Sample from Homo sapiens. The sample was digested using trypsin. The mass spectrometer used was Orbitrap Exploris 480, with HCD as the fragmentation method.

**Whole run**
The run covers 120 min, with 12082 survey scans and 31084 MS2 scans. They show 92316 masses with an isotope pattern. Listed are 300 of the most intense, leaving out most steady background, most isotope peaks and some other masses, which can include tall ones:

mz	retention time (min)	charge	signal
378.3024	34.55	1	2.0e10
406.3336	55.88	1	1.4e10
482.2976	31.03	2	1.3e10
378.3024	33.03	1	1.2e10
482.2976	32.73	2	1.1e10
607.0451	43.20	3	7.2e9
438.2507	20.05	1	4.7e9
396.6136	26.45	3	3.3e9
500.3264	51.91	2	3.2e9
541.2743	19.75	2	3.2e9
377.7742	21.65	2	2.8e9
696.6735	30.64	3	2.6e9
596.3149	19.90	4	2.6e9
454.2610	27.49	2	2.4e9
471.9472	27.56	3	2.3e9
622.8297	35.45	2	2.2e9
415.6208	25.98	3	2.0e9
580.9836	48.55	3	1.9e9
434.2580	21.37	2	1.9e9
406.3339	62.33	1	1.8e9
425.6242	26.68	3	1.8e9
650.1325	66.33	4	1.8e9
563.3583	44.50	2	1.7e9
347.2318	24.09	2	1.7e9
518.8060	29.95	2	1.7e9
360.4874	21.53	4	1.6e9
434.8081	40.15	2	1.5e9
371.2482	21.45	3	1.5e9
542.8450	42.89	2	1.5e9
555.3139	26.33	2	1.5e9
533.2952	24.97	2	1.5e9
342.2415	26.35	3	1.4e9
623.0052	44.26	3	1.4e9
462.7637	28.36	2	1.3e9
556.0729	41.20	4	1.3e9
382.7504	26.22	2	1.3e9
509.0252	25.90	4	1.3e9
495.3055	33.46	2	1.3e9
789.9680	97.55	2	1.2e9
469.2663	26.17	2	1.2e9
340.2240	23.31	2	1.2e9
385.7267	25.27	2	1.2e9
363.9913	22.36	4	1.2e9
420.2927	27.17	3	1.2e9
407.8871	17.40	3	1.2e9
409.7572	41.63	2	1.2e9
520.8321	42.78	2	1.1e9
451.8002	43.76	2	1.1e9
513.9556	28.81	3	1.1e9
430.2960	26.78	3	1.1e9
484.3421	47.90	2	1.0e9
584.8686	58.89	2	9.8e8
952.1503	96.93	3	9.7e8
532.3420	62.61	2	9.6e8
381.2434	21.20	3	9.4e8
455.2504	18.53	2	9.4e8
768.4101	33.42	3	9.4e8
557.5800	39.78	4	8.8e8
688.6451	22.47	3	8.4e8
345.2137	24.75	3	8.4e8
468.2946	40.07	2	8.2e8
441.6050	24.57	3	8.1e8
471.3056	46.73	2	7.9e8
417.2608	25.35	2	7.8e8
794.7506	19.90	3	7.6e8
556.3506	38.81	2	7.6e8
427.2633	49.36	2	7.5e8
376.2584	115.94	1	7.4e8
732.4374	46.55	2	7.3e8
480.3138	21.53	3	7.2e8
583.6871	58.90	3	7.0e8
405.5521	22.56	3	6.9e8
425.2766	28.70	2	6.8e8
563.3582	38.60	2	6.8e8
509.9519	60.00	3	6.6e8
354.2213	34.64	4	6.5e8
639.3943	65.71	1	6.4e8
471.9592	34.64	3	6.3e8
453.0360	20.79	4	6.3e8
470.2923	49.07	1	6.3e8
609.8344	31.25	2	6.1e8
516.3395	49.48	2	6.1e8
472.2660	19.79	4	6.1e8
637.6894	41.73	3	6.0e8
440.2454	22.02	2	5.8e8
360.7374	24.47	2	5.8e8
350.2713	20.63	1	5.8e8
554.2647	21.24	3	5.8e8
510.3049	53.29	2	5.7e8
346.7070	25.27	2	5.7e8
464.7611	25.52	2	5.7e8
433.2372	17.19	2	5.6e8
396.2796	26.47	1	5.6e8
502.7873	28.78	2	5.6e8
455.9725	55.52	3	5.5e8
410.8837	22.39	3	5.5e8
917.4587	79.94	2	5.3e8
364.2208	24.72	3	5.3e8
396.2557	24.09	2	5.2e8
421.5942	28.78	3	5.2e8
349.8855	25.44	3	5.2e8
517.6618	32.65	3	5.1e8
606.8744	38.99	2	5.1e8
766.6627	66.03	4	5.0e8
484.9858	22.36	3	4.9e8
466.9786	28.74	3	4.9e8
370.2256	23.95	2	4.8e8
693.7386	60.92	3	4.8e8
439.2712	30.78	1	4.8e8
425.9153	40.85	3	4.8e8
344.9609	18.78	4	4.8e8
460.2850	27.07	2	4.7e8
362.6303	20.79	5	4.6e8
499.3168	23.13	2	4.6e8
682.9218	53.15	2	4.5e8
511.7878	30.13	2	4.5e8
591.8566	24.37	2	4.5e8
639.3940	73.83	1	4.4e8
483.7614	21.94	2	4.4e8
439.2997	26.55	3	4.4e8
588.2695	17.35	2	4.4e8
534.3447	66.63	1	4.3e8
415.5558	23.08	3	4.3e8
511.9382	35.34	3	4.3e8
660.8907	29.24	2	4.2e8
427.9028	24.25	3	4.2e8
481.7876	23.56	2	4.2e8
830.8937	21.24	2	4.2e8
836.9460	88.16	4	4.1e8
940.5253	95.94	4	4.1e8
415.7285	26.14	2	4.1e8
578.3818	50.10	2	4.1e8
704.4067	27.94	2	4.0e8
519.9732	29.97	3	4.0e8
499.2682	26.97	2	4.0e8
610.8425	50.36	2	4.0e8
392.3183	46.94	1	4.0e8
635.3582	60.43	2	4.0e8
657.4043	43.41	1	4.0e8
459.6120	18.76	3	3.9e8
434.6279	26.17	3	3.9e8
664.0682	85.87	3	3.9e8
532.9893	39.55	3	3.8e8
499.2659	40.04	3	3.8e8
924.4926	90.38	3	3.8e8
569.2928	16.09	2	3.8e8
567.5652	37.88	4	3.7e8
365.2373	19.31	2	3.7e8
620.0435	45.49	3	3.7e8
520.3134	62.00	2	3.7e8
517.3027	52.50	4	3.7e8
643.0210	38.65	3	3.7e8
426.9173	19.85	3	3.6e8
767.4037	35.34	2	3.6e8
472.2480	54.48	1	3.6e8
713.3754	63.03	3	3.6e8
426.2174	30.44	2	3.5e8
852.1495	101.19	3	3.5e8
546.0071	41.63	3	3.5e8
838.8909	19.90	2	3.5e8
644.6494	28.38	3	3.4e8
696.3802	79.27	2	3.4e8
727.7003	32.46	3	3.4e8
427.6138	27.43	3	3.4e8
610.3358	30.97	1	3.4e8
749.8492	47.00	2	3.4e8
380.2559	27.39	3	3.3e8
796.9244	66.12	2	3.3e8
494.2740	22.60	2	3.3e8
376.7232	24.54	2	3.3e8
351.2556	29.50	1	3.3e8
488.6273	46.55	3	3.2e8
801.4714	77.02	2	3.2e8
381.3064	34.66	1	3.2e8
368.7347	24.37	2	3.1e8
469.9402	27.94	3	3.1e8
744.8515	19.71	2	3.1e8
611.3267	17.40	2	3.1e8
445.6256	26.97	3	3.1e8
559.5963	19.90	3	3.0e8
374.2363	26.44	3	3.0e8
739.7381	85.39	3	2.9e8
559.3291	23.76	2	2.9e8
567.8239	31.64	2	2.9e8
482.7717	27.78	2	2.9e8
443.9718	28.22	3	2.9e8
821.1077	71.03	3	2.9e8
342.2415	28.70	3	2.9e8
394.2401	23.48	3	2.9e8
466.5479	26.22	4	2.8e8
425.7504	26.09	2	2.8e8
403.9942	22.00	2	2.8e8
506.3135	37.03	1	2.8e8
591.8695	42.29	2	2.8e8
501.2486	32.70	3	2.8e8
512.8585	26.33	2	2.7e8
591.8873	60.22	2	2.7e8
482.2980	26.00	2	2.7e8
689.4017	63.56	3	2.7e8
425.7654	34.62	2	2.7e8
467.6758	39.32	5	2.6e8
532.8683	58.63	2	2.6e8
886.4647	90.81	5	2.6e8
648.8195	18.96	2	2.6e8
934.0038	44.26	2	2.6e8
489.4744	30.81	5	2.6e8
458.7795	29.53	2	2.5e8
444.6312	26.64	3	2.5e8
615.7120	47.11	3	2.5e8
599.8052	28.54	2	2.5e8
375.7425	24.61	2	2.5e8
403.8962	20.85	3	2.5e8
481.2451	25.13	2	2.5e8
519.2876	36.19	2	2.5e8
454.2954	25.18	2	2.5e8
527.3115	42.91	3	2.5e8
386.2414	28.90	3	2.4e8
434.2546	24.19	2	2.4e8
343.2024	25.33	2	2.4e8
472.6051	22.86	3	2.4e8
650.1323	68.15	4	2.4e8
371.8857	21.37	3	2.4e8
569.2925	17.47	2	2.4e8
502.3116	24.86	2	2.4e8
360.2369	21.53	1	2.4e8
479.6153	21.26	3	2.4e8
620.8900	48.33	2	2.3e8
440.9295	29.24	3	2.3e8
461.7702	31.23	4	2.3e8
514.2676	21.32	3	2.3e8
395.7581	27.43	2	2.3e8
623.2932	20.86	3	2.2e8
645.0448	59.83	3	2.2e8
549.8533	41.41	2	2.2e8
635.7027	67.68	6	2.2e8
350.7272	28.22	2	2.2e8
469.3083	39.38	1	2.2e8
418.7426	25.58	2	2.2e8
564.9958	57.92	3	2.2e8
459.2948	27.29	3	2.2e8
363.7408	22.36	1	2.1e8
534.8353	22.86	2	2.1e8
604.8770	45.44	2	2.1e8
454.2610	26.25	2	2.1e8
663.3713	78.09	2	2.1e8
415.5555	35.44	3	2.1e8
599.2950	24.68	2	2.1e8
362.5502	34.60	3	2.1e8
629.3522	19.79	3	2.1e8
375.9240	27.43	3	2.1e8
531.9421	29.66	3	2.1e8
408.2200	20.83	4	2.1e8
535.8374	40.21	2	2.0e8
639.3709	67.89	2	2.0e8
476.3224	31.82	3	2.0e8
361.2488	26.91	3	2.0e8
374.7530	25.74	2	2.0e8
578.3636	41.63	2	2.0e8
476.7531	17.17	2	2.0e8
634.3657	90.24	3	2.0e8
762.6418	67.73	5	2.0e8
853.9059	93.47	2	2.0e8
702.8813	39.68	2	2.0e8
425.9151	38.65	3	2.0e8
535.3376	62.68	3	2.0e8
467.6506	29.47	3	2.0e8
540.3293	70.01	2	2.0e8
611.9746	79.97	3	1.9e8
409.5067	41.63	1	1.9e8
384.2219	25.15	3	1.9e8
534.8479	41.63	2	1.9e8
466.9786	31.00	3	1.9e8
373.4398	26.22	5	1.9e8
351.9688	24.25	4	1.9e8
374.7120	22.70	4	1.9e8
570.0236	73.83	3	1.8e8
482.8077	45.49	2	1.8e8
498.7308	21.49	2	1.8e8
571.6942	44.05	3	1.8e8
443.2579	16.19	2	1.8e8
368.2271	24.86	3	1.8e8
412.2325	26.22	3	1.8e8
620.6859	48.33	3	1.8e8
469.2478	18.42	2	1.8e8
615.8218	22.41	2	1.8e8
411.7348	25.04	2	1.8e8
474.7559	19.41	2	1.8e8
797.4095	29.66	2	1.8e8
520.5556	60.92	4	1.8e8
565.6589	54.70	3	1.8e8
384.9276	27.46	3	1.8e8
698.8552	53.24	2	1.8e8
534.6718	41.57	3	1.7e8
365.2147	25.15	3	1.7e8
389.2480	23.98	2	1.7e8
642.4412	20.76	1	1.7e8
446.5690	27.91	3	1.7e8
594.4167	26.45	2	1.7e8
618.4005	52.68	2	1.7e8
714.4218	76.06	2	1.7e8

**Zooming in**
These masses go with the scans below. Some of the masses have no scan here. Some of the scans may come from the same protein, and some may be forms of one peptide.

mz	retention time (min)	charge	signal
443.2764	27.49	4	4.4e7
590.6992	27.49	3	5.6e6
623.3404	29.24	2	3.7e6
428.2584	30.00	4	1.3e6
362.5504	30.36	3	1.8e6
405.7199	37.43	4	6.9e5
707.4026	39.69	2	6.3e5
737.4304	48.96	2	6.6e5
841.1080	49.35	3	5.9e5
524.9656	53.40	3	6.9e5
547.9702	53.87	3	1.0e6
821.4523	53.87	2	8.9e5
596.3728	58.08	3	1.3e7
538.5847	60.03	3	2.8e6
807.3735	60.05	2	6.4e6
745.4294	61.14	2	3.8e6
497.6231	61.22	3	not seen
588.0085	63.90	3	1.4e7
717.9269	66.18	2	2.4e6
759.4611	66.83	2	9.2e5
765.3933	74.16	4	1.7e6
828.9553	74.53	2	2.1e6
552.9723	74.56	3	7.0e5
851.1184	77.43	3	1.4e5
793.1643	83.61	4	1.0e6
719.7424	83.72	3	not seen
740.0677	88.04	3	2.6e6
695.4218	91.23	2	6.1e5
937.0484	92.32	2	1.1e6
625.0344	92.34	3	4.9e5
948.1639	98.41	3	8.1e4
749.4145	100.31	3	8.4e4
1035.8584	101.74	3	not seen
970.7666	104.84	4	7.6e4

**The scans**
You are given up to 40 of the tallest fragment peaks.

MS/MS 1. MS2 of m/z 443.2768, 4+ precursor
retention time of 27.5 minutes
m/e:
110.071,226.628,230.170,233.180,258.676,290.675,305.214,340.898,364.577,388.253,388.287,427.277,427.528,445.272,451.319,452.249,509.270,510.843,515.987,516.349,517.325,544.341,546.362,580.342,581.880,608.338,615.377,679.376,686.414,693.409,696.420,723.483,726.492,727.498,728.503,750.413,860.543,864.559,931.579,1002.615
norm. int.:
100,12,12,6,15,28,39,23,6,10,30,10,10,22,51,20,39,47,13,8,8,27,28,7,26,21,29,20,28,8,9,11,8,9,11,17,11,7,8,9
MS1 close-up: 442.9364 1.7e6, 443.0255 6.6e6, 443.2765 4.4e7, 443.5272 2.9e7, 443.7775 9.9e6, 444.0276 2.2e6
Candidates:
- (tmtpro)-M(ox)GVAAHK(tmtpro)K(tmtpro) (99%)
Annotated peaks: 110.071 imm H; 451.319 y1; 510.843 y3²⁺; 305.214 whole tag; 509.270 b2; 615.377 b4-CH4SO; 546.362 y4²⁺; 686.414 b5-CH4SO; 544.341 b3-CH4SO; 581.880 y5²⁺; 340.898 y3³⁺; 445.272 b2-CH4SO; 608.338 b3; 679.376 b4; 452.249 b1; 750.413 b5; 388.253 y5³⁺; 427.528 precursor-CH4SO⁴⁺ M+1; 427.277 precursor-CH4SO⁴⁺; 580.342 a3; 364.577 y4³⁺

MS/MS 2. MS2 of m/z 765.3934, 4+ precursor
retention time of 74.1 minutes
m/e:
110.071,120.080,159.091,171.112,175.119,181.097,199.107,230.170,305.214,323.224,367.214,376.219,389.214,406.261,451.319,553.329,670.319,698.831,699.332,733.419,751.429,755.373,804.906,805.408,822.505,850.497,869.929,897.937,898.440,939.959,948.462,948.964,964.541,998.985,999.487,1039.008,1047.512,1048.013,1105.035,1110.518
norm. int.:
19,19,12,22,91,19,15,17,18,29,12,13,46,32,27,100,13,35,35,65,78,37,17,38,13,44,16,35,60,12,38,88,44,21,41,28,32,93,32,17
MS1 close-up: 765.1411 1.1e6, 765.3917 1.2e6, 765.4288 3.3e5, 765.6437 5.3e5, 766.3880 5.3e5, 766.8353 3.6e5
Candidates:
- (tmtpro)-TFPTVNPTTGEVIGHVAEGDRADVDR picked at isotope +1 (99%)
Annotated peaks: 553.329 b2; 1048.013 y20²⁺ M+1; 175.119 y1; 948.964 y18²⁺ M+1; 751.429 b4; 733.419 b4-H2O; 898.440 y17²⁺ M+1; 389.214 y3; 850.497 b5; 964.541 b6; 999.487 y19²⁺ M+1; 948.462 y18²⁺; 805.408 y15²⁺ M+1; 755.373 y14²⁺; 699.332 y13²⁺ M+1; 698.831 y13²⁺; 897.937 y17²⁺; 406.261 b1; 1047.512 y20²⁺; 1039.008 y20-NH3²⁺; 171.112 IG internal; 998.985 y19²⁺; 110.071 imm H; 120.080 imm F; 181.097 PT-H2O internal; 305.214 whole tag; 804.906 y15²⁺; 199.107 PT internal; 670.319 y12²⁺; 822.505 a5

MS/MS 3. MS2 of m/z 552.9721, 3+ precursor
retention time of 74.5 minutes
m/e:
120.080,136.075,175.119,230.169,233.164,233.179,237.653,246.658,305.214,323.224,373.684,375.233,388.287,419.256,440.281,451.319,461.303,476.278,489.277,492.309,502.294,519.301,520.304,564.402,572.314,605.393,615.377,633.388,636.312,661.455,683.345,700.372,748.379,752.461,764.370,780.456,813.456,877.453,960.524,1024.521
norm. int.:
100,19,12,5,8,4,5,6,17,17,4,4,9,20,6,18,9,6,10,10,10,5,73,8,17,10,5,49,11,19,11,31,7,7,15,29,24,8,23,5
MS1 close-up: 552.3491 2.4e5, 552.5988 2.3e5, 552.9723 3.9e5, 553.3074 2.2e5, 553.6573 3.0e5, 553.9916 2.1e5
Candidates:
- (tmtpro)-NTLYLQMNSLR (99%)
Annotated peaks: 520.304 b2; 633.388 b3; 419.256 b1; 136.075 imm Y; 305.214 whole tag; 175.119 y1; 502.294 b2-H2O; 492.309 a2; 489.277 y4; 605.393 a3; 748.379 y6; 615.377 b3-H2O; 1024.521 y8; 375.233 y3

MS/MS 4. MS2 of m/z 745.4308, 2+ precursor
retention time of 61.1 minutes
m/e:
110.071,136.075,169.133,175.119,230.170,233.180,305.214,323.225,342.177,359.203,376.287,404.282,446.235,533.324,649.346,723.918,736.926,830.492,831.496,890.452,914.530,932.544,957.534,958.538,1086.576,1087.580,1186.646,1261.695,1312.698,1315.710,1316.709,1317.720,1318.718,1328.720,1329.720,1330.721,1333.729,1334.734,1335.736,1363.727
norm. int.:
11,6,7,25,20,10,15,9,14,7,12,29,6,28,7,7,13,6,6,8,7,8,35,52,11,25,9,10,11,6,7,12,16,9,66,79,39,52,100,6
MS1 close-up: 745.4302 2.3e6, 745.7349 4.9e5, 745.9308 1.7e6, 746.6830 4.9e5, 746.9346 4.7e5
Candidates:
- (tmtpro)-VEPTVTISPSR (99%)
Annotated peaks: 957.534 y9; 404.282 b1; 533.324 b2; 175.119 y1; 305.214 whole tag; 342.177 y3-NH3; 376.287 a1; 1086.576 y10; 359.203 y3; 831.496 b5 M+1; 446.235 y4; 830.492 b5

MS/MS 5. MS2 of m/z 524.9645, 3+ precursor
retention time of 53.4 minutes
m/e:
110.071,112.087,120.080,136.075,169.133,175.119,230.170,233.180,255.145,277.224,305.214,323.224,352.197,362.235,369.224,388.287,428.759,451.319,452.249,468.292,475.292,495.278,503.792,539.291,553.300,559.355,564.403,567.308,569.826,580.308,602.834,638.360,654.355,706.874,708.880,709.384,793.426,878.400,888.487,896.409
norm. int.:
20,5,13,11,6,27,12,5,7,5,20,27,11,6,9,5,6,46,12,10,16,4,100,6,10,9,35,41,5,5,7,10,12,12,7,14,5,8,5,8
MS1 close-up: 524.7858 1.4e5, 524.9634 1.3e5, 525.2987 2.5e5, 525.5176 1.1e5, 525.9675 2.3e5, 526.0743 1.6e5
Candidates:
- (tmtpro)-FDPVRGEVPPR (85%)
- (tmtpro)-M(ox)QNDSILK(tmtpro) (10%)
Annotated peaks under the best match: 503.792 y9²⁺; 567.308 b2; 175.119 y1; 305.214 whole tag; 120.080 imm F; 654.355 y6; 352.197 y3-NH3; 638.360 PVRGEV internal; 553.300 b7²⁺; 468.292 y4; 369.224 y3; 602.834 b8²⁺; 255.145 y2-NH3; 539.291 PVRGE internal; 793.426 y7-NH3; 112.087 imm R-NH3; 580.308 y5-NH3; 495.278 y9-NH3²⁺

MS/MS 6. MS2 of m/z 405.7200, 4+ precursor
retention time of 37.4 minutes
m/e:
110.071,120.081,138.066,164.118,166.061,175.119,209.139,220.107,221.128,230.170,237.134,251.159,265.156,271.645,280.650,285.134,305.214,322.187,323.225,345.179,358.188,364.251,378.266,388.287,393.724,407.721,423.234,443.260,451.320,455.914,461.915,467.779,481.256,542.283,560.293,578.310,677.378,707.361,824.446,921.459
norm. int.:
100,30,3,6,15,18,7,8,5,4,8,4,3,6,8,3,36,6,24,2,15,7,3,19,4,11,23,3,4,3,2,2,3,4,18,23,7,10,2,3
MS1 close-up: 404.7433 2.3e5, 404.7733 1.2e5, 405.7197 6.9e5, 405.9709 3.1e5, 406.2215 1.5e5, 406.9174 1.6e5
Candidates:
- (tmtpro)-VHSADVFHTFR (99%)
Annotated peaks: 110.071 imm H; 305.214 whole tag; 120.081 imm F; 423.234 y3; 175.119 y1; 560.293 y4; 407.721 b5²⁺; 707.361 y5; 280.650 y4²⁺; 271.645 y4-H2O²⁺; 322.187 y2; 542.283 y4-H2O; 285.134 FH internal; 921.459 y7; 345.179 y5-H2O²⁺

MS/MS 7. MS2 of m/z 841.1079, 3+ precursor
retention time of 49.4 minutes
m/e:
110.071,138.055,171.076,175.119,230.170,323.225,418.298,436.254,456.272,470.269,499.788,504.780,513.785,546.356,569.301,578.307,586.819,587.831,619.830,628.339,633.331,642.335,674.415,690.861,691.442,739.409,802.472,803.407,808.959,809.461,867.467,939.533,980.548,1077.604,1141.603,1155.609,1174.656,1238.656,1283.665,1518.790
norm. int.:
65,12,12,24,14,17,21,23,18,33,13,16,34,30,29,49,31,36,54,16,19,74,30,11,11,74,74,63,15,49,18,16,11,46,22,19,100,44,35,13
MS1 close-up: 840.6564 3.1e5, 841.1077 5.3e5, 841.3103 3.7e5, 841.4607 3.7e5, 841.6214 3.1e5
Candidates:
- (tmtpro)-LQQQHSEQPPLQPSPVM(ox)TR (99%)
Annotated peaks: 1174.656 y11-CH4SO; 642.335 b8²⁺; 739.409 y7-CH4SO; 802.472 b4; 110.071 imm H; 803.407 y7; 619.830 y11²⁺; 578.307 b7²⁺; 1077.604 y10-CH4SO; 1238.656 y11; 587.831 y11-CH4SO²⁺; 1283.665 b8; 513.785 b6²⁺; 470.269 b5²⁺; 546.356 b2; 674.415 b3; 569.301 b7-H2O²⁺; 175.119 y1; 436.254 QPPL internal; 1141.603 y10; 418.298 b1; 633.331 b8-H2O²⁺; 1155.609 b7; 867.467 y8-CH4SO; 504.780 b6-H2O²⁺; 939.533 b5; 1518.790 y14-CH4SO; 980.548 y9-CH4SO; 690.861 b9²⁺

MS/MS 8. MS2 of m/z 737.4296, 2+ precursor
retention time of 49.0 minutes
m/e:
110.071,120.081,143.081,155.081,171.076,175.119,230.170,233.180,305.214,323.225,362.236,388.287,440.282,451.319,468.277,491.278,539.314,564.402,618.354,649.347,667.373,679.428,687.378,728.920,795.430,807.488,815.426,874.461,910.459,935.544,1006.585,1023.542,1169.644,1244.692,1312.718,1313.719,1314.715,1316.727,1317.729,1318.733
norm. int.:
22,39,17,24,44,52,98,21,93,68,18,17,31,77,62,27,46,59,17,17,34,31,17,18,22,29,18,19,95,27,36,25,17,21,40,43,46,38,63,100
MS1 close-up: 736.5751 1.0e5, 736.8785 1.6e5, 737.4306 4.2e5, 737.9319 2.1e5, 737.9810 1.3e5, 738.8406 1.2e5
Candidates:
- (tmtpro)-YAQQDLK(tmtpro) (99%)
Annotated peaks: 910.459 b5; 305.214 whole tag; 451.319 y1; 468.277 b1; 564.402 y2; 539.314 b2; 1006.585 y6; 667.373 b3; 679.428 y3; 440.282 a1; 807.488 y4; 935.544 y5; 1023.542 b6; 795.430 b4; 728.920 precursor-NH3²⁺

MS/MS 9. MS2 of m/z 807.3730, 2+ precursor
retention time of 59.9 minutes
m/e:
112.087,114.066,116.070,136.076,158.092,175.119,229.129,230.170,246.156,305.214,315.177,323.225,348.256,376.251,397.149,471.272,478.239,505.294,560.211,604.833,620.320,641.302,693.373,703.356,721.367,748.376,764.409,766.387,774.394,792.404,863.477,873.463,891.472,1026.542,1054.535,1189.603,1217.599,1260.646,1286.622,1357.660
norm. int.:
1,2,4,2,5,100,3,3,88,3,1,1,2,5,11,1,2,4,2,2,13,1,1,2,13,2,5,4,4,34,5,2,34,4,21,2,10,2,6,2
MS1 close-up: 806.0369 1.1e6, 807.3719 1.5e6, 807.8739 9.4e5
Candidates:
- (tmtpro)-AEDTAVYYC(triox)AR (90%)
Annotated peaks: 175.119 y1; 246.156 y2; 792.404 b5; 891.472 b6; 1054.535 b7; 721.367 b4; 620.320 b3; 397.149 y3; 1217.599 b8; 764.409 a5; 863.477 a6; 158.092 y1-NH3; 376.251 b1; 774.394 b5-H2O; 505.294 b2; 1026.542 a7; 229.129 y2-NH3; 305.214 whole tag; 1189.603 a8; 873.463 b6-H2O; 136.076 imm Y; 348.256 a1; 703.356 b4-H2O; 560.211 y4; 112.087 imm R-NH3; 693.373 a4

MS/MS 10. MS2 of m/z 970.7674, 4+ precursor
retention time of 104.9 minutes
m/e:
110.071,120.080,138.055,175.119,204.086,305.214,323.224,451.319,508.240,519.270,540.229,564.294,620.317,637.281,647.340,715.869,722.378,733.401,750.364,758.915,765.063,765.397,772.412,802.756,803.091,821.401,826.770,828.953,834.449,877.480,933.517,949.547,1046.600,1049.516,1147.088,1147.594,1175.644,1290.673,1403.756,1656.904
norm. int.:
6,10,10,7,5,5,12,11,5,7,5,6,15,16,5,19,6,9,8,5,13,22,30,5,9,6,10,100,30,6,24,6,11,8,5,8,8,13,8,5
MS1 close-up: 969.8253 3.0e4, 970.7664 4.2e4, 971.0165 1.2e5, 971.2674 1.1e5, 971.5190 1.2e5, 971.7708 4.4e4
Candidates:
- (tmtpro)-SGN(deam)TFRPEVHLLPPPSEELALN(deam)ELVTLTC(cam)LAR (95%)
Annotated peaks: 828.953 b12²⁺; 772.412 b11²⁺; 834.449 y7; 933.517 y8; 765.397 b18³⁺ M+1; 715.869 b10²⁺; 637.281 PPPSEE internal; 620.317 y5; 1290.673 y11; 765.063 b18³⁺; 1046.600 y9; 120.080 imm F; 733.401 y6; 803.091 b19³⁺ M+1; 1175.644 y10; 1147.594 b18²⁺ M+1; 1403.756 y12; 175.119 y1; 519.270 y4; 877.480 b13²⁺; 110.071 imm H; 564.294 b3; 508.240 PPPSE internal; 305.214 whole tag; 1656.904 b12; 1147.088 b18²⁺; 802.756 b19³⁺; 540.229 PPSEE internal; 647.340 b9²⁺

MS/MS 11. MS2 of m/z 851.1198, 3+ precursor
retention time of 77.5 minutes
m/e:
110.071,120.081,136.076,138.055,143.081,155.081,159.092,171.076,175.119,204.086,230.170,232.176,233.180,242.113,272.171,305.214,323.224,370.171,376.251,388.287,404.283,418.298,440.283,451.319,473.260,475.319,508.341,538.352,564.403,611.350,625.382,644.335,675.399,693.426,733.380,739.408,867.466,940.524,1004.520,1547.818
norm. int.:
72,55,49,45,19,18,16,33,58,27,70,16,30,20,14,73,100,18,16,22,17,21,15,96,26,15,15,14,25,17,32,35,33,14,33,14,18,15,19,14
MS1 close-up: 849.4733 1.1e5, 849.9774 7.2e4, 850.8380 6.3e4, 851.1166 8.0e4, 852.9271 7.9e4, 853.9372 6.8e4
Candidates:
- (tmtpro)-LQFHDVAGDIFHQQC(cam)K(tmtpro) (90%)
Annotated peaks: 451.319 y1; 305.214 whole tag; 110.071 imm H; 120.081 imm F; 644.335 b9²⁺; 473.260 b5²⁺; 418.298 b1; 1004.520 y5; 867.466 y4; 611.350 y2; 1547.818 b11; 739.408 y3; 693.426 b3

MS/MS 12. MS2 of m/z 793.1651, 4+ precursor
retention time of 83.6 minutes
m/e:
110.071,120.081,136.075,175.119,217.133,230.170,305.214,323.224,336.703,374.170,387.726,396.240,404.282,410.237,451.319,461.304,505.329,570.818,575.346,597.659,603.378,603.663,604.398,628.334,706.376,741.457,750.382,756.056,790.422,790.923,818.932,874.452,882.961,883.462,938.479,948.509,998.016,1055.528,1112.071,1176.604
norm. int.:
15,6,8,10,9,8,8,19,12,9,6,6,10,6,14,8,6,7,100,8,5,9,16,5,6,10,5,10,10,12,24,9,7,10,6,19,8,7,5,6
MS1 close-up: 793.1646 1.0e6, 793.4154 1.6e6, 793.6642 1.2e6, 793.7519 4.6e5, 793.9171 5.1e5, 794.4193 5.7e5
Candidates:
- (tmtpro)-VGNPFELDTQQGPQVDK(tmtpro)EQFER (99%)
Annotated peaks: 575.346 b3; 818.932 y11²⁺; 948.509 b6; 790.923 y10²⁺ M+1; 790.422 y10²⁺; 175.119 y1; 404.282 b1; 883.462 y12²⁺ M+1; 374.170 PFE internal; 874.452 y12-NH3²⁺; 305.214 whole tag; 461.304 b2; 570.818 y6²⁺; 882.961 y12²⁺; 938.479 y13-NH3²⁺; 120.081 imm F; 628.334 y7²⁺

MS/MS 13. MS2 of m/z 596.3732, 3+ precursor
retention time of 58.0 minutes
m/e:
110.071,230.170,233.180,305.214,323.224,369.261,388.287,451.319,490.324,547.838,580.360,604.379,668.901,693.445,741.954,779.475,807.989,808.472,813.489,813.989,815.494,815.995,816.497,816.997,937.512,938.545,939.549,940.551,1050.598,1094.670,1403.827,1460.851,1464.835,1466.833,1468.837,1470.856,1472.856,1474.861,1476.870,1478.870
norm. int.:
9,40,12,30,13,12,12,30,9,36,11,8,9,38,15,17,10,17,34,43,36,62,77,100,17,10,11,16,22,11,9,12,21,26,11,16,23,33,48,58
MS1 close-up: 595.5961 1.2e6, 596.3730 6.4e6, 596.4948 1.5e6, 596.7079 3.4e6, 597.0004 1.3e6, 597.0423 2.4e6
Candidates:
- (tmtpro)-K(tmtpro)IEDLEK(tmtpro) (90%)
Annotated peaks: 693.445 y3; 547.838 b4²⁺; 451.319 y1; 305.214 whole tag; 1050.598 y6; 937.512 y5; 808.472 y4; 369.261 b1²⁺; 1094.670 b4; 580.360 y2; 668.901 b6²⁺; 490.324 b3²⁺; 604.379 b5²⁺

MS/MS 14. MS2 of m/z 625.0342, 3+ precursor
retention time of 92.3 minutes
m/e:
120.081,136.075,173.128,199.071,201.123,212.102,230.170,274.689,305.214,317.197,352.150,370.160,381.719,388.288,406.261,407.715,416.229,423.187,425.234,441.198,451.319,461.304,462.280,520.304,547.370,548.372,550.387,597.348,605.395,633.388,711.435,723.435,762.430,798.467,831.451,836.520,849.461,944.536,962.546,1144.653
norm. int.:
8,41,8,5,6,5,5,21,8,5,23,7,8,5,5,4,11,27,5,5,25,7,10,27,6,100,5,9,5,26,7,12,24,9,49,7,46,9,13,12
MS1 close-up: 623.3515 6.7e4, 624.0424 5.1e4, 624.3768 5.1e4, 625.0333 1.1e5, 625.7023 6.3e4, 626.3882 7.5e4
Candidates:
- (tmtpro)-TNLESILSYPK(tmtpro) (99%)
Annotated peaks: 548.372 y2; 831.451 b5-H2O; 849.461 b5; 136.075 imm Y; 520.304 b2; 633.388 b3; 451.319 y1; 762.430 b4; 274.689 y2²⁺; 962.546 b6; 1144.653 b8-H2O; 944.536 b6-H2O; 798.467 y4; 173.128 SI-CO internal; 305.214 whole tag; 711.435 y3; 201.123 SI internal; 605.395 a3; 406.261 b1

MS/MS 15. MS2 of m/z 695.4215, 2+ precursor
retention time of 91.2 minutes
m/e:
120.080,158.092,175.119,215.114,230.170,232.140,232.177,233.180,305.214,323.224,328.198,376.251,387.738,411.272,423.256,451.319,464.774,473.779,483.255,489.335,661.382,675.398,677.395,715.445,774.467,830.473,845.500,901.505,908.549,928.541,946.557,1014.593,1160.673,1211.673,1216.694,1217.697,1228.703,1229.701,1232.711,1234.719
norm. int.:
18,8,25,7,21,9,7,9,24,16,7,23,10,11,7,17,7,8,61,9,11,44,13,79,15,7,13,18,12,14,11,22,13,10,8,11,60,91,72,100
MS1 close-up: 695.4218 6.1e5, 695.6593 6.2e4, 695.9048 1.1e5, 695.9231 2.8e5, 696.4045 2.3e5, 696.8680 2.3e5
Candidates:
- (tmtpro)-ALADVATVLGR (99%)
Annotated peaks: 715.445 y7; 675.398 b4; 175.119 y1; 305.214 whole tag; 376.251 b1; 1014.593 y10; 901.505 y9; 774.467 b5; 928.541 b7-H2O; 845.500 b6; 946.557 b7; 232.140 y2; 489.335 b2; 158.092 y1-NH3; 830.473 y8; 328.198 y3-NH3; 215.114 y2-NH3

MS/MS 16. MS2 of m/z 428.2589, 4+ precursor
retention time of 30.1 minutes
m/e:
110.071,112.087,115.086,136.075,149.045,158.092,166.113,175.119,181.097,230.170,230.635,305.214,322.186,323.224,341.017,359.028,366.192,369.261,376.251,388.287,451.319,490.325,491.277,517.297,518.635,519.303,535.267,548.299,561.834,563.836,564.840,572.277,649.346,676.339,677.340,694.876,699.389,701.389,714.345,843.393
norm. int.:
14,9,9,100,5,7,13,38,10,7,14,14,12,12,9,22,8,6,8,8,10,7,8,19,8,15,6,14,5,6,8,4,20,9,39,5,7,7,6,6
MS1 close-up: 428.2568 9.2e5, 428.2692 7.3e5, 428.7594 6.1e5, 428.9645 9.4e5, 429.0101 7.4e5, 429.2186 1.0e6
Candidates:
- (tmtpro)-K(tmtpro)LEAAEERR (99%)
Annotated peaks: 175.119 y1; 230.635 y3²⁺; 305.214 whole tag; 166.113 y2²⁺; 112.087 imm R-NH3; 366.192 y6²⁺; 490.325 b3²⁺; 158.092 y1-NH3; 369.261 b1²⁺; 714.345 y6-NH3; 843.393 y7-NH3; 572.277 y4-NH3

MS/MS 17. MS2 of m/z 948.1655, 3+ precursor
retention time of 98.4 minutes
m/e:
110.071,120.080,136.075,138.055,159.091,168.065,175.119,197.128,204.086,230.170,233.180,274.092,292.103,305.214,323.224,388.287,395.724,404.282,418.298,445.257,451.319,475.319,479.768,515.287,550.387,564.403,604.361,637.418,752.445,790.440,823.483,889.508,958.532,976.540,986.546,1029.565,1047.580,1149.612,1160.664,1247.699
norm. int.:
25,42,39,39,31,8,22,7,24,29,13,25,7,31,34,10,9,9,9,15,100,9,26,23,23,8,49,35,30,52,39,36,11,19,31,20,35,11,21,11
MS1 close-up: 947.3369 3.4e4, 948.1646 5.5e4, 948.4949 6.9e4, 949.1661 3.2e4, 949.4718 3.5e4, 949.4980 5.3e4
Candidates:
- (tmtpro)-GLEWVSAISGSGGSTYYADSVK(tmtpro) (99%)
Annotated peaks: 451.319 y1; 790.440 b4; 604.361 b3; 823.483 y5; 136.075 imm Y; 889.508 b5; 1047.580 b7; 637.418 y3; 159.091 imm W; 305.214 whole tag; 986.546 y6; 752.445 y4; 550.387 y2; 1160.664 b8; 1029.565 b7-H2O; 976.540 b6; 1149.612 y7; 958.532 b6-H2O; 1247.699 b9; 475.319 b2

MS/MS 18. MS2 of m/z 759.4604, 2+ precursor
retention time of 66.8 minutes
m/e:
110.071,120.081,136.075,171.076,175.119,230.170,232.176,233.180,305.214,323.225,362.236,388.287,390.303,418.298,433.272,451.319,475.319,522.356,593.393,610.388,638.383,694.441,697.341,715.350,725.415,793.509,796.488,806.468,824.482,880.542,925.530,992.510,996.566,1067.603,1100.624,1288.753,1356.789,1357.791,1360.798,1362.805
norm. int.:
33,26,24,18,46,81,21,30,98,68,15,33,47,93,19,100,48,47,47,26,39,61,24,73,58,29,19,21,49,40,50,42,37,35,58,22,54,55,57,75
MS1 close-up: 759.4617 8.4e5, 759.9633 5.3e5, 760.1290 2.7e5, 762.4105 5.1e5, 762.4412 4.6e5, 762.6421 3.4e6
Candidates:
- (tmtpro)-LGYSVTAAK(tmtpro) (99%)
Annotated peaks: 451.319 y1; 305.214 whole tag; 418.298 b1; 694.441 y4; 725.415 b4; 1100.624 y8; 925.530 b6; 824.482 b5; 475.319 b2; 390.303 a1; 522.356 y2; 593.393 y3; 880.542 y6; 638.383 b3; 996.566 b7; 1067.603 b8; 793.509 y5; 610.388 a3; 136.075 imm Y; 806.468 b5-H2O; 796.488 a5

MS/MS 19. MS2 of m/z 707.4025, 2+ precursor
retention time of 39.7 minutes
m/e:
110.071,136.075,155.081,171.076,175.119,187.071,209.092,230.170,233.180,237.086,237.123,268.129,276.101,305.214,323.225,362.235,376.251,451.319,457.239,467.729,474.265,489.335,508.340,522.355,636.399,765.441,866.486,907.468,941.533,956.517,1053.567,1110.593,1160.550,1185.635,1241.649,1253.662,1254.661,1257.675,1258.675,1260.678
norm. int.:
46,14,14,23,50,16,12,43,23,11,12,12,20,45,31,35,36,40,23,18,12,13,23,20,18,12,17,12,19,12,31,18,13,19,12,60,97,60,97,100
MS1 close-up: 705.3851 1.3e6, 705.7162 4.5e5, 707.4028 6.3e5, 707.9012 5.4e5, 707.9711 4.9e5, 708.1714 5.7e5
Candidates:
- (tmtpro)-AIC(cam)QEGK(tmtpro) (90%)
Annotated peaks: 305.214 whole tag; 451.319 y1; 376.251 b1; 508.340 y2; 489.335 b2; 765.441 y4; 907.468 y5-H2O

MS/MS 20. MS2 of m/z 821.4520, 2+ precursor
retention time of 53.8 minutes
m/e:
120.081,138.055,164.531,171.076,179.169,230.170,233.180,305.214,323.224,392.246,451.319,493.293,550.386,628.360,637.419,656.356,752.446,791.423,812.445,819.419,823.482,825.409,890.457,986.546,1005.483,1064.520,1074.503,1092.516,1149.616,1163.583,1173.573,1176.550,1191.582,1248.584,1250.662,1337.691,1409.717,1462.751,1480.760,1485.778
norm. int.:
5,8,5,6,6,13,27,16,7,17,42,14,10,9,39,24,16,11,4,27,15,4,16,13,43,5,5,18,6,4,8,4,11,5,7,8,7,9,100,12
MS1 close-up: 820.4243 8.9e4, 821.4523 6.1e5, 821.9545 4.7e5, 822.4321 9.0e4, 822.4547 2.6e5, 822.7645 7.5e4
Against scan 17, the neutral mass is about 1200.59 Da lighter. Shared peaks include scan 17's y1, y2, y3, y4, y5, y6 and y7.
Candidates:
- (tmtpro)-STYYADSVK(tmtpro) (99%)
Annotated peaks: 1005.483 b6; 451.319 y1; 637.419 y3; 819.419 b4; 656.356 b3; 1092.516 b7; 392.246 b1; 752.446 y4; 890.457 b5; 305.214 whole tag; 823.482 y5; 493.293 b2; 986.546 y6; 1191.582 b8; 791.423 a4; 550.386 y2; 628.360 a3; 1173.573 b8-H2O; 1250.662 y8; 1149.616 y7; 1064.520 a7; 1074.503 b7-H2O; 812.445 precursor-H2O²⁺; 1163.583 a8

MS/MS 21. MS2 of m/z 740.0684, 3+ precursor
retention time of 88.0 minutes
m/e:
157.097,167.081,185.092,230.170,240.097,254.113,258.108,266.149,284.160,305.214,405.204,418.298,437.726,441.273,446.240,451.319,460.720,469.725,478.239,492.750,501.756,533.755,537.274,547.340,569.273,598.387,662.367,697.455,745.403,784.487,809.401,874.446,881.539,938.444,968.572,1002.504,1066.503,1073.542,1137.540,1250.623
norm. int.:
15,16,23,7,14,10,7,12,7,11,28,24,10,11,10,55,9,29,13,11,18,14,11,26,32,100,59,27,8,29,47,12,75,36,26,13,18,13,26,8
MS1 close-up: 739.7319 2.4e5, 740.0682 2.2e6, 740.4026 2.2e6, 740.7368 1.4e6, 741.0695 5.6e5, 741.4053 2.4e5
Candidates:
- (tmtpro)-LEDM(ox)EQALSPSVFK(tmtpro) (99%)
Annotated peaks: 598.387 y2; 881.539 y5; 662.367 b3; 451.319 y1; 809.401 b4; 938.444 b5; 784.487 y4; 697.455 y3; 1137.540 b7; 547.340 b2; 968.572 y6; 418.298 b1; 185.092 SP internal; 1066.503 b6; 167.081 SP-H2O internal; 157.097 SP-CO internal; 240.097 EQ-H2O internal; 1073.542 b7-CH4SO; 1002.504 b6-CH4SO; 266.149 PSV-H2O internal; 874.446 b5-CH4SO; 305.214 whole tag; 441.273 y5²⁺; 745.403 b4-CH4SO; 1250.623 b8; 284.160 PSV internal; 258.108 EQ internal

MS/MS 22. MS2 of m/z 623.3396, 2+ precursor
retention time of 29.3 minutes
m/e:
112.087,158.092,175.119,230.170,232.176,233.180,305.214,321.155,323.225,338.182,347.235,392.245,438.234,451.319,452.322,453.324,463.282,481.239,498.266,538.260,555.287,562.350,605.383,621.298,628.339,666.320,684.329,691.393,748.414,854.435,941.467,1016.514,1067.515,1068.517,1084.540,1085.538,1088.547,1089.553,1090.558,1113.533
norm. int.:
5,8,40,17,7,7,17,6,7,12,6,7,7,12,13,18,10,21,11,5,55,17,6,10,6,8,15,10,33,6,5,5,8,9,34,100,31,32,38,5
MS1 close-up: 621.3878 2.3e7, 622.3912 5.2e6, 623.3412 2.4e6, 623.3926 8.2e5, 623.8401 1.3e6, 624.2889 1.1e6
Candidates:
- (tmtpro)-SAVEGPPER (99%)
Annotated peaks: 555.287 y5; 175.119 y1; 748.414 b5; 481.239 y4-NH3; 562.350 b3; 305.214 whole tag; 684.329 y6; 498.266 y4; 691.393 b4; 463.282 b2; 158.092 y1-NH3; 666.320 y6-H2O; 392.245 b1; 854.435 y8; 112.087 imm R-NH3; 538.260 y5-NH3

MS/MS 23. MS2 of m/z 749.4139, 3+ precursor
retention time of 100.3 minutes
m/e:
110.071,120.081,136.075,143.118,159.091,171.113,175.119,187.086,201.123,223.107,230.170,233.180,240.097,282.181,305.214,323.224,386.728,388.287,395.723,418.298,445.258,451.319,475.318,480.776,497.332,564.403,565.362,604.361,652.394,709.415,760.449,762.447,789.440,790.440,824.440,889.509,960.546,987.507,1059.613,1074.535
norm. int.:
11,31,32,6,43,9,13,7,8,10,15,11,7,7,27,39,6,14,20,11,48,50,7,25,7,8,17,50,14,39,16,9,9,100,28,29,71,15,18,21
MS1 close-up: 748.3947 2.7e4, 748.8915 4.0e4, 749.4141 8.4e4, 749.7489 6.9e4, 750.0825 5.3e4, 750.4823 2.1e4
Candidates:
- (tmtpro)-GLEWVAVISYDGSNK(tmtpro) (99%)
Annotated peaks: 790.440 b4; 960.546 b6; 604.361 b3; 451.319 y1; 159.091 imm W; 709.415 y4; 136.075 imm Y; 889.509 b5; 824.440 y5; 305.214 whole tag; 1074.535 y7; 1059.613 b7; 565.362 y2; 987.507 y6; 652.394 y3; 171.113 VA internal; 762.447 a4; 201.123 IS internal; 475.318 b2; 143.118 VA-CO internal

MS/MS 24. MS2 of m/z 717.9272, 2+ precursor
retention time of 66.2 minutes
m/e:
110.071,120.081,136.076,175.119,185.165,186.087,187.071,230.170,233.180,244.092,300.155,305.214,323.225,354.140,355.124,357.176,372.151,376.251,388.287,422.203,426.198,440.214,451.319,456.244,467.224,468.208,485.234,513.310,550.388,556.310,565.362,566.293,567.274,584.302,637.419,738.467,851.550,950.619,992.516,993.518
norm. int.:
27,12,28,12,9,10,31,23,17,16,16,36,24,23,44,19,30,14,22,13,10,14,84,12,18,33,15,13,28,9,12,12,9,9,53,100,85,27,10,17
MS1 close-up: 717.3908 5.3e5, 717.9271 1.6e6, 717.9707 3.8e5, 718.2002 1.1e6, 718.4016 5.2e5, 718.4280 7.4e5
Candidates:
- QGGELVITSVK(tmtpro) (99%)
Annotated peaks: 738.467 y4; 851.550 y5; 451.319 y1; 637.419 y3; 355.124 b4-NH3; 305.214 whole tag; 468.208 b5-NH3; 187.071 GE internal; 372.151 b4; 550.388 y2; 950.619 y6; 354.140 b4-H2O; 357.176 GGEL internal; 467.224 b5-H2O; 300.155 GEL internal; 244.092 GGE internal; 485.234 b5; 566.293 b6-H2O; 186.087 b2; 584.302 b6; 567.274 b6-NH3; 556.310 a6

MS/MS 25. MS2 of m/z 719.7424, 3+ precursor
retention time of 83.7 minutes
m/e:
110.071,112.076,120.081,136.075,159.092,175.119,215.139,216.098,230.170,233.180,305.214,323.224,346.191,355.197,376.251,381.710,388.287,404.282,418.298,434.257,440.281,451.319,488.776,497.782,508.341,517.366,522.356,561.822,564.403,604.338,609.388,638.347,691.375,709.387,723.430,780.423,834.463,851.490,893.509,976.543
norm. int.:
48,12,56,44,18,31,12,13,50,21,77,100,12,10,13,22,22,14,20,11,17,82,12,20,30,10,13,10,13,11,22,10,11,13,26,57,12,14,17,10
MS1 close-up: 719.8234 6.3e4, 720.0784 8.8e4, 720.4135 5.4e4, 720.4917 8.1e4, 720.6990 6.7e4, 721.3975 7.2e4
Candidates:
- (tmtpro)-GM(ox)LSAITNVVQNTGK(tmtpro) (99%)
Annotated peaks: 451.319 y1; 305.214 whole tag; 780.423 b5; 508.341 y2; 723.430 y4; 609.388 y3; 893.509 b6; 851.490 y5; 709.387 b4; 834.463 y5-NH3; 604.338 b3-H2O; 691.375 b4-H2O; 976.543 b7-H2O

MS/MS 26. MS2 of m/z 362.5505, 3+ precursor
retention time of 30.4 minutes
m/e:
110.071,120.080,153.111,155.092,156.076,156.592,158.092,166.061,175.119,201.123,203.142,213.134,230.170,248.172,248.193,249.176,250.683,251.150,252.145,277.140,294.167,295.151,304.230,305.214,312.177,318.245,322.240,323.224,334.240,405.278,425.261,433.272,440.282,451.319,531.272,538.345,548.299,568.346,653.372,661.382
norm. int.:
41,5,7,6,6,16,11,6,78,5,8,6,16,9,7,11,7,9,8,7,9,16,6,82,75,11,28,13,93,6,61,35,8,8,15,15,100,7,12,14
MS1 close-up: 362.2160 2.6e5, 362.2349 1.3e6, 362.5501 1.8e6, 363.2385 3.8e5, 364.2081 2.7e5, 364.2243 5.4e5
Candidates:
- (tmtpro)-AGDILHR (98%)
Annotated peaks: 548.299 b3; 305.214 whole tag; 175.119 y1; 312.177 y2; 425.261 y3; 110.071 imm H; 433.272 b2; 295.151 y2-NH3; 156.592 y2²⁺; 538.345 y4; 661.382 b4; 653.372 y5; 158.092 y1-NH3; 294.167 y2-H2O; 251.150 LH internal; 213.134 y3²⁺; 405.278 a2

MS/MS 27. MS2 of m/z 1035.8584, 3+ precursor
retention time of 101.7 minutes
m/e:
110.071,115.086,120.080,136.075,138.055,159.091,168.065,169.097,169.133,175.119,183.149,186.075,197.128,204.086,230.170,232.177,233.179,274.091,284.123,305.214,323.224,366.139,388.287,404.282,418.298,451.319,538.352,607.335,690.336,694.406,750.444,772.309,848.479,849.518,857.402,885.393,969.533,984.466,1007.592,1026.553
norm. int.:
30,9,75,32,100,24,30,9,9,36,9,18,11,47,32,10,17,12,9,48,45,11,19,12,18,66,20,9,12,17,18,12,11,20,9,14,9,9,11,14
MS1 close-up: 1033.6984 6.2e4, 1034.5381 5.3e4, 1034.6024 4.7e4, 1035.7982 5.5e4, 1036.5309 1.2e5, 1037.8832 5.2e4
Candidates:
- (tmtpro)-GSDC(triox)GIVNVNIPTSGAEIGGAFGGEK(tmtpro) (35%)
- anything else (65%)
Annotated peaks: 120.080 imm F; 451.319 y1; 305.214 whole tag; 694.406 y4; 885.393 b6; 1026.553 y8; 772.309 b5; 984.466 b7; 969.533 y7; 857.402 a6

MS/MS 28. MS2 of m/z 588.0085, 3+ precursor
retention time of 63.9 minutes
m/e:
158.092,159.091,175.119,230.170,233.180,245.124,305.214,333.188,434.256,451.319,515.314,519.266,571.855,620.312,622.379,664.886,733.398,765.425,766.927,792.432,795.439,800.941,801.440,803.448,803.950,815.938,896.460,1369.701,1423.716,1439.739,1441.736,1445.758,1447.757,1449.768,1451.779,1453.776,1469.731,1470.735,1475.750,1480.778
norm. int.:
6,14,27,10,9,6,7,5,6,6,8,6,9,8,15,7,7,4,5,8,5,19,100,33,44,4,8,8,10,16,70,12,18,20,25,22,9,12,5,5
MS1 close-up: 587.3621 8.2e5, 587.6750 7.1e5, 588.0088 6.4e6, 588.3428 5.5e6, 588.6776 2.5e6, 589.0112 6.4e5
Candidates:
- (tmtpro)-EK(tmtpro)YLTWASR (99%)
Annotated peaks: 175.119 y1; 622.379 b5²⁺; 159.091 imm W; 571.855 b4²⁺; 896.460 y7; 620.312 y5; 515.314 b3²⁺; 305.214 whole tag; 664.886 y8²⁺; 733.398 y6; 434.256 b1; 519.266 y4; 245.124 y2-NH3; 158.092 y1-NH3; 333.188 y3

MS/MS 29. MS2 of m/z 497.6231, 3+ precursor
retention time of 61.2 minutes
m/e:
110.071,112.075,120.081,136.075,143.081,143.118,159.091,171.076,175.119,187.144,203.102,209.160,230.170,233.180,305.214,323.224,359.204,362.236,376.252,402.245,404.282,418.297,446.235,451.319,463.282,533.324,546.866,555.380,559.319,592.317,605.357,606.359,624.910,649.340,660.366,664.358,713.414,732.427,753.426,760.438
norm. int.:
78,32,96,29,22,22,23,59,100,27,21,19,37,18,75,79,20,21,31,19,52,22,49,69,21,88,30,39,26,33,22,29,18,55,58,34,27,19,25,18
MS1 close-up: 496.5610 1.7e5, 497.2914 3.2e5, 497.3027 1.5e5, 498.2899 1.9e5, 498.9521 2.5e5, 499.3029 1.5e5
Candidates:
- (tmtpro)-VEPTVTISPSR picked at isotope +1 (99%)
Annotated peaks: 175.119 y1; 533.324 b2; 305.214 whole tag; 660.366 y6; 404.282 b1; 446.235 y4; 713.414 b4-H2O; 559.319 y5; 359.204 y3

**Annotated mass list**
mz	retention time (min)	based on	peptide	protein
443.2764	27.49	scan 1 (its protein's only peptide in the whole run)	(tmtpro)-M(ox)GVAAHK(tmtpro)K(tmtpro)	S100A8 (rests on one peptide)
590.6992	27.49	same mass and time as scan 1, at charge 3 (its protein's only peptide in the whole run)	(tmtpro)-M(ox)GVAAHK(tmtpro)K(tmtpro)	S100A8 (rests on one peptide)
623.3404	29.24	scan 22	(tmtpro)-SAVEGPPER	Immunoglobulin alpha-2 heavy chain (P0DOX2)
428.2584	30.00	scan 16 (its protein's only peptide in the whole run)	(tmtpro)-K(tmtpro)LEAAEERR	STMN1 (or a close relative) (rests on one peptide)
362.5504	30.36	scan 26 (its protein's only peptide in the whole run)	(tmtpro)-AGDILHR	PDCD11 (rests on one peptide)
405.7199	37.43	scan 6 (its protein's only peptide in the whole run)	(tmtpro)-VHSADVFHTFR	PTGIS (rests on one peptide)
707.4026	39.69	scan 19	(tmtpro)-AIC(cam)QEGK(tmtpro)	CFHR5
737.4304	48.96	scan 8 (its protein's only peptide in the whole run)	(tmtpro)-YAQQDLK(tmtpro)	TSPAN4 (rests on one peptide)
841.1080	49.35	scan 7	(tmtpro)-LQQQHSEQPPLQPSPVM(ox)TR	TOR1AIP1
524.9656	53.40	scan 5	(tmtpro)-FDPVRGEVPPR	HPX
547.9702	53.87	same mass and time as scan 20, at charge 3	(tmtpro)-STYYADSVK(tmtpro)	IGHV3-23 (or a close relative)
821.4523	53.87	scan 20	(tmtpro)-STYYADSVK(tmtpro)	IGHV3-23 (or a close relative)
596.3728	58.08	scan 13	(tmtpro)-K(tmtpro)IEDLEK(tmtpro)	-
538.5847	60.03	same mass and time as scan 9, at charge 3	(tmtpro)-AEDTAVYYC(triox)AR	Immunoglobulin alpha-2 heavy chain (P0DOX2) (or a close relative)
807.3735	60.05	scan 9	(tmtpro)-AEDTAVYYC(triox)AR	Immunoglobulin alpha-2 heavy chain (P0DOX2) (or a close relative)
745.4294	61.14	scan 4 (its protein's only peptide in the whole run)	(tmtpro)-VEPTVTISPSR	HLA-DQB1 (or a close relative) (rests on one peptide)
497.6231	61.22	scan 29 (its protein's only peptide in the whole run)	(tmtpro)-VEPTVTISPSR picked at isotope +1	HLA-DQB1 (or a close relative) (rests on one peptide)
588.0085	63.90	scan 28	(tmtpro)-EK(tmtpro)YLTWASR	Immunoglobulin alpha-2 heavy chain (P0DOX2) (or a close relative)
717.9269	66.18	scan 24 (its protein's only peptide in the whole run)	QGGELVITSVK(tmtpro)	SFRP2 (rests on one peptide)
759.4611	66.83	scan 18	(tmtpro)-LGYSVTAAK(tmtpro)	SFXN3
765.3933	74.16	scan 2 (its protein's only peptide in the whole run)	(tmtpro)-TFPTVNPTTGEVIGHVAEGDRADVDR picked at isotope +1	ALDH1B1 (rests on one peptide)
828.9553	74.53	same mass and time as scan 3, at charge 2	(tmtpro)-NTLYLQMNSLR	IGHV3-23 (or a close relative)
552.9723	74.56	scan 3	(tmtpro)-NTLYLQMNSLR	IGHV3-23 (or a close relative)
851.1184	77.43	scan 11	(tmtpro)-LQFHDVAGDIFHQQC(cam)K(tmtpro)	G6PD
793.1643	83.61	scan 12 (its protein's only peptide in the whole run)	(tmtpro)-VGNPFELDTQQGPQVDK(tmtpro)EQFER	ALDH1B1 (rests on one peptide)
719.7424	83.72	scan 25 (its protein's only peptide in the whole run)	(tmtpro)-GM(ox)LSAITNVVQNTGK(tmtpro)	FAM114A1 (rests on one peptide)
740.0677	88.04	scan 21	(tmtpro)-LEDM(ox)EQALSPSVFK(tmtpro)	SERPING1
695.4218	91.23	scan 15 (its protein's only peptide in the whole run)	(tmtpro)-ALADVATVLGR	NCSTN (rests on one peptide)
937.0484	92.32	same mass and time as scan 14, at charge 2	(tmtpro)-TNLESILSYPK(tmtpro)	SERPING1
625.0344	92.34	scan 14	(tmtpro)-TNLESILSYPK(tmtpro)	SERPING1
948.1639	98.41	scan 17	(tmtpro)-GLEWVSAISGSGGSTYYADSVK(tmtpro)	IGHV3-23
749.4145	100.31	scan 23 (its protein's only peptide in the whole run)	(tmtpro)-GLEWVAVISYDGSNK(tmtpro)	IGHV3-30-3 (or a close relative) (rests on one peptide)
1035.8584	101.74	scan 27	(tmtpro)-GSDC(triox)GIVNVNIPTSGAEIGGAFGGEK(tmtpro) (only a guess)	ALDH7A1, if the peptide is right
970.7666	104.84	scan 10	(tmtpro)-SGN(deam)TFRPEVHLLPPPSEELALN(deam)ELVTLTC(cam)LAR	Immunoglobulin alpha-2 heavy chain (P0DOX2) (or a close relative)

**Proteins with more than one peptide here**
- Scans 2 and 12: 2 peptides of Aldehyde dehydrogenase X, mitochondrial (ALDH1B1, P30837). These scans cover residues 53-78 and 348-369 of its 517 residues.
- Scans 3, 17 and 20: 3 peptides of Immunoglobulin heavy variable 3-23 (IGHV3-23, P01764). These scans cover residues 63-84 and 96-106 of its 117 residues. 2 of the peptides could also come from a close relative.
- Scans 9, 10, 22 and 28: 4 peptides of Immunoglobulin alpha-2 heavy chain (P0DOX2). These scans cover residues 87-97, 271-279, 324-355 and 376-384 of its 455 residues. 3 of the peptides could also come from a close relative.
- Scans 14 and 21: 2 peptides of Plasma protease C1 inhibitor (SERPING1, P05155). These scans cover residues 191-201 and 367-380 of its 500 residues.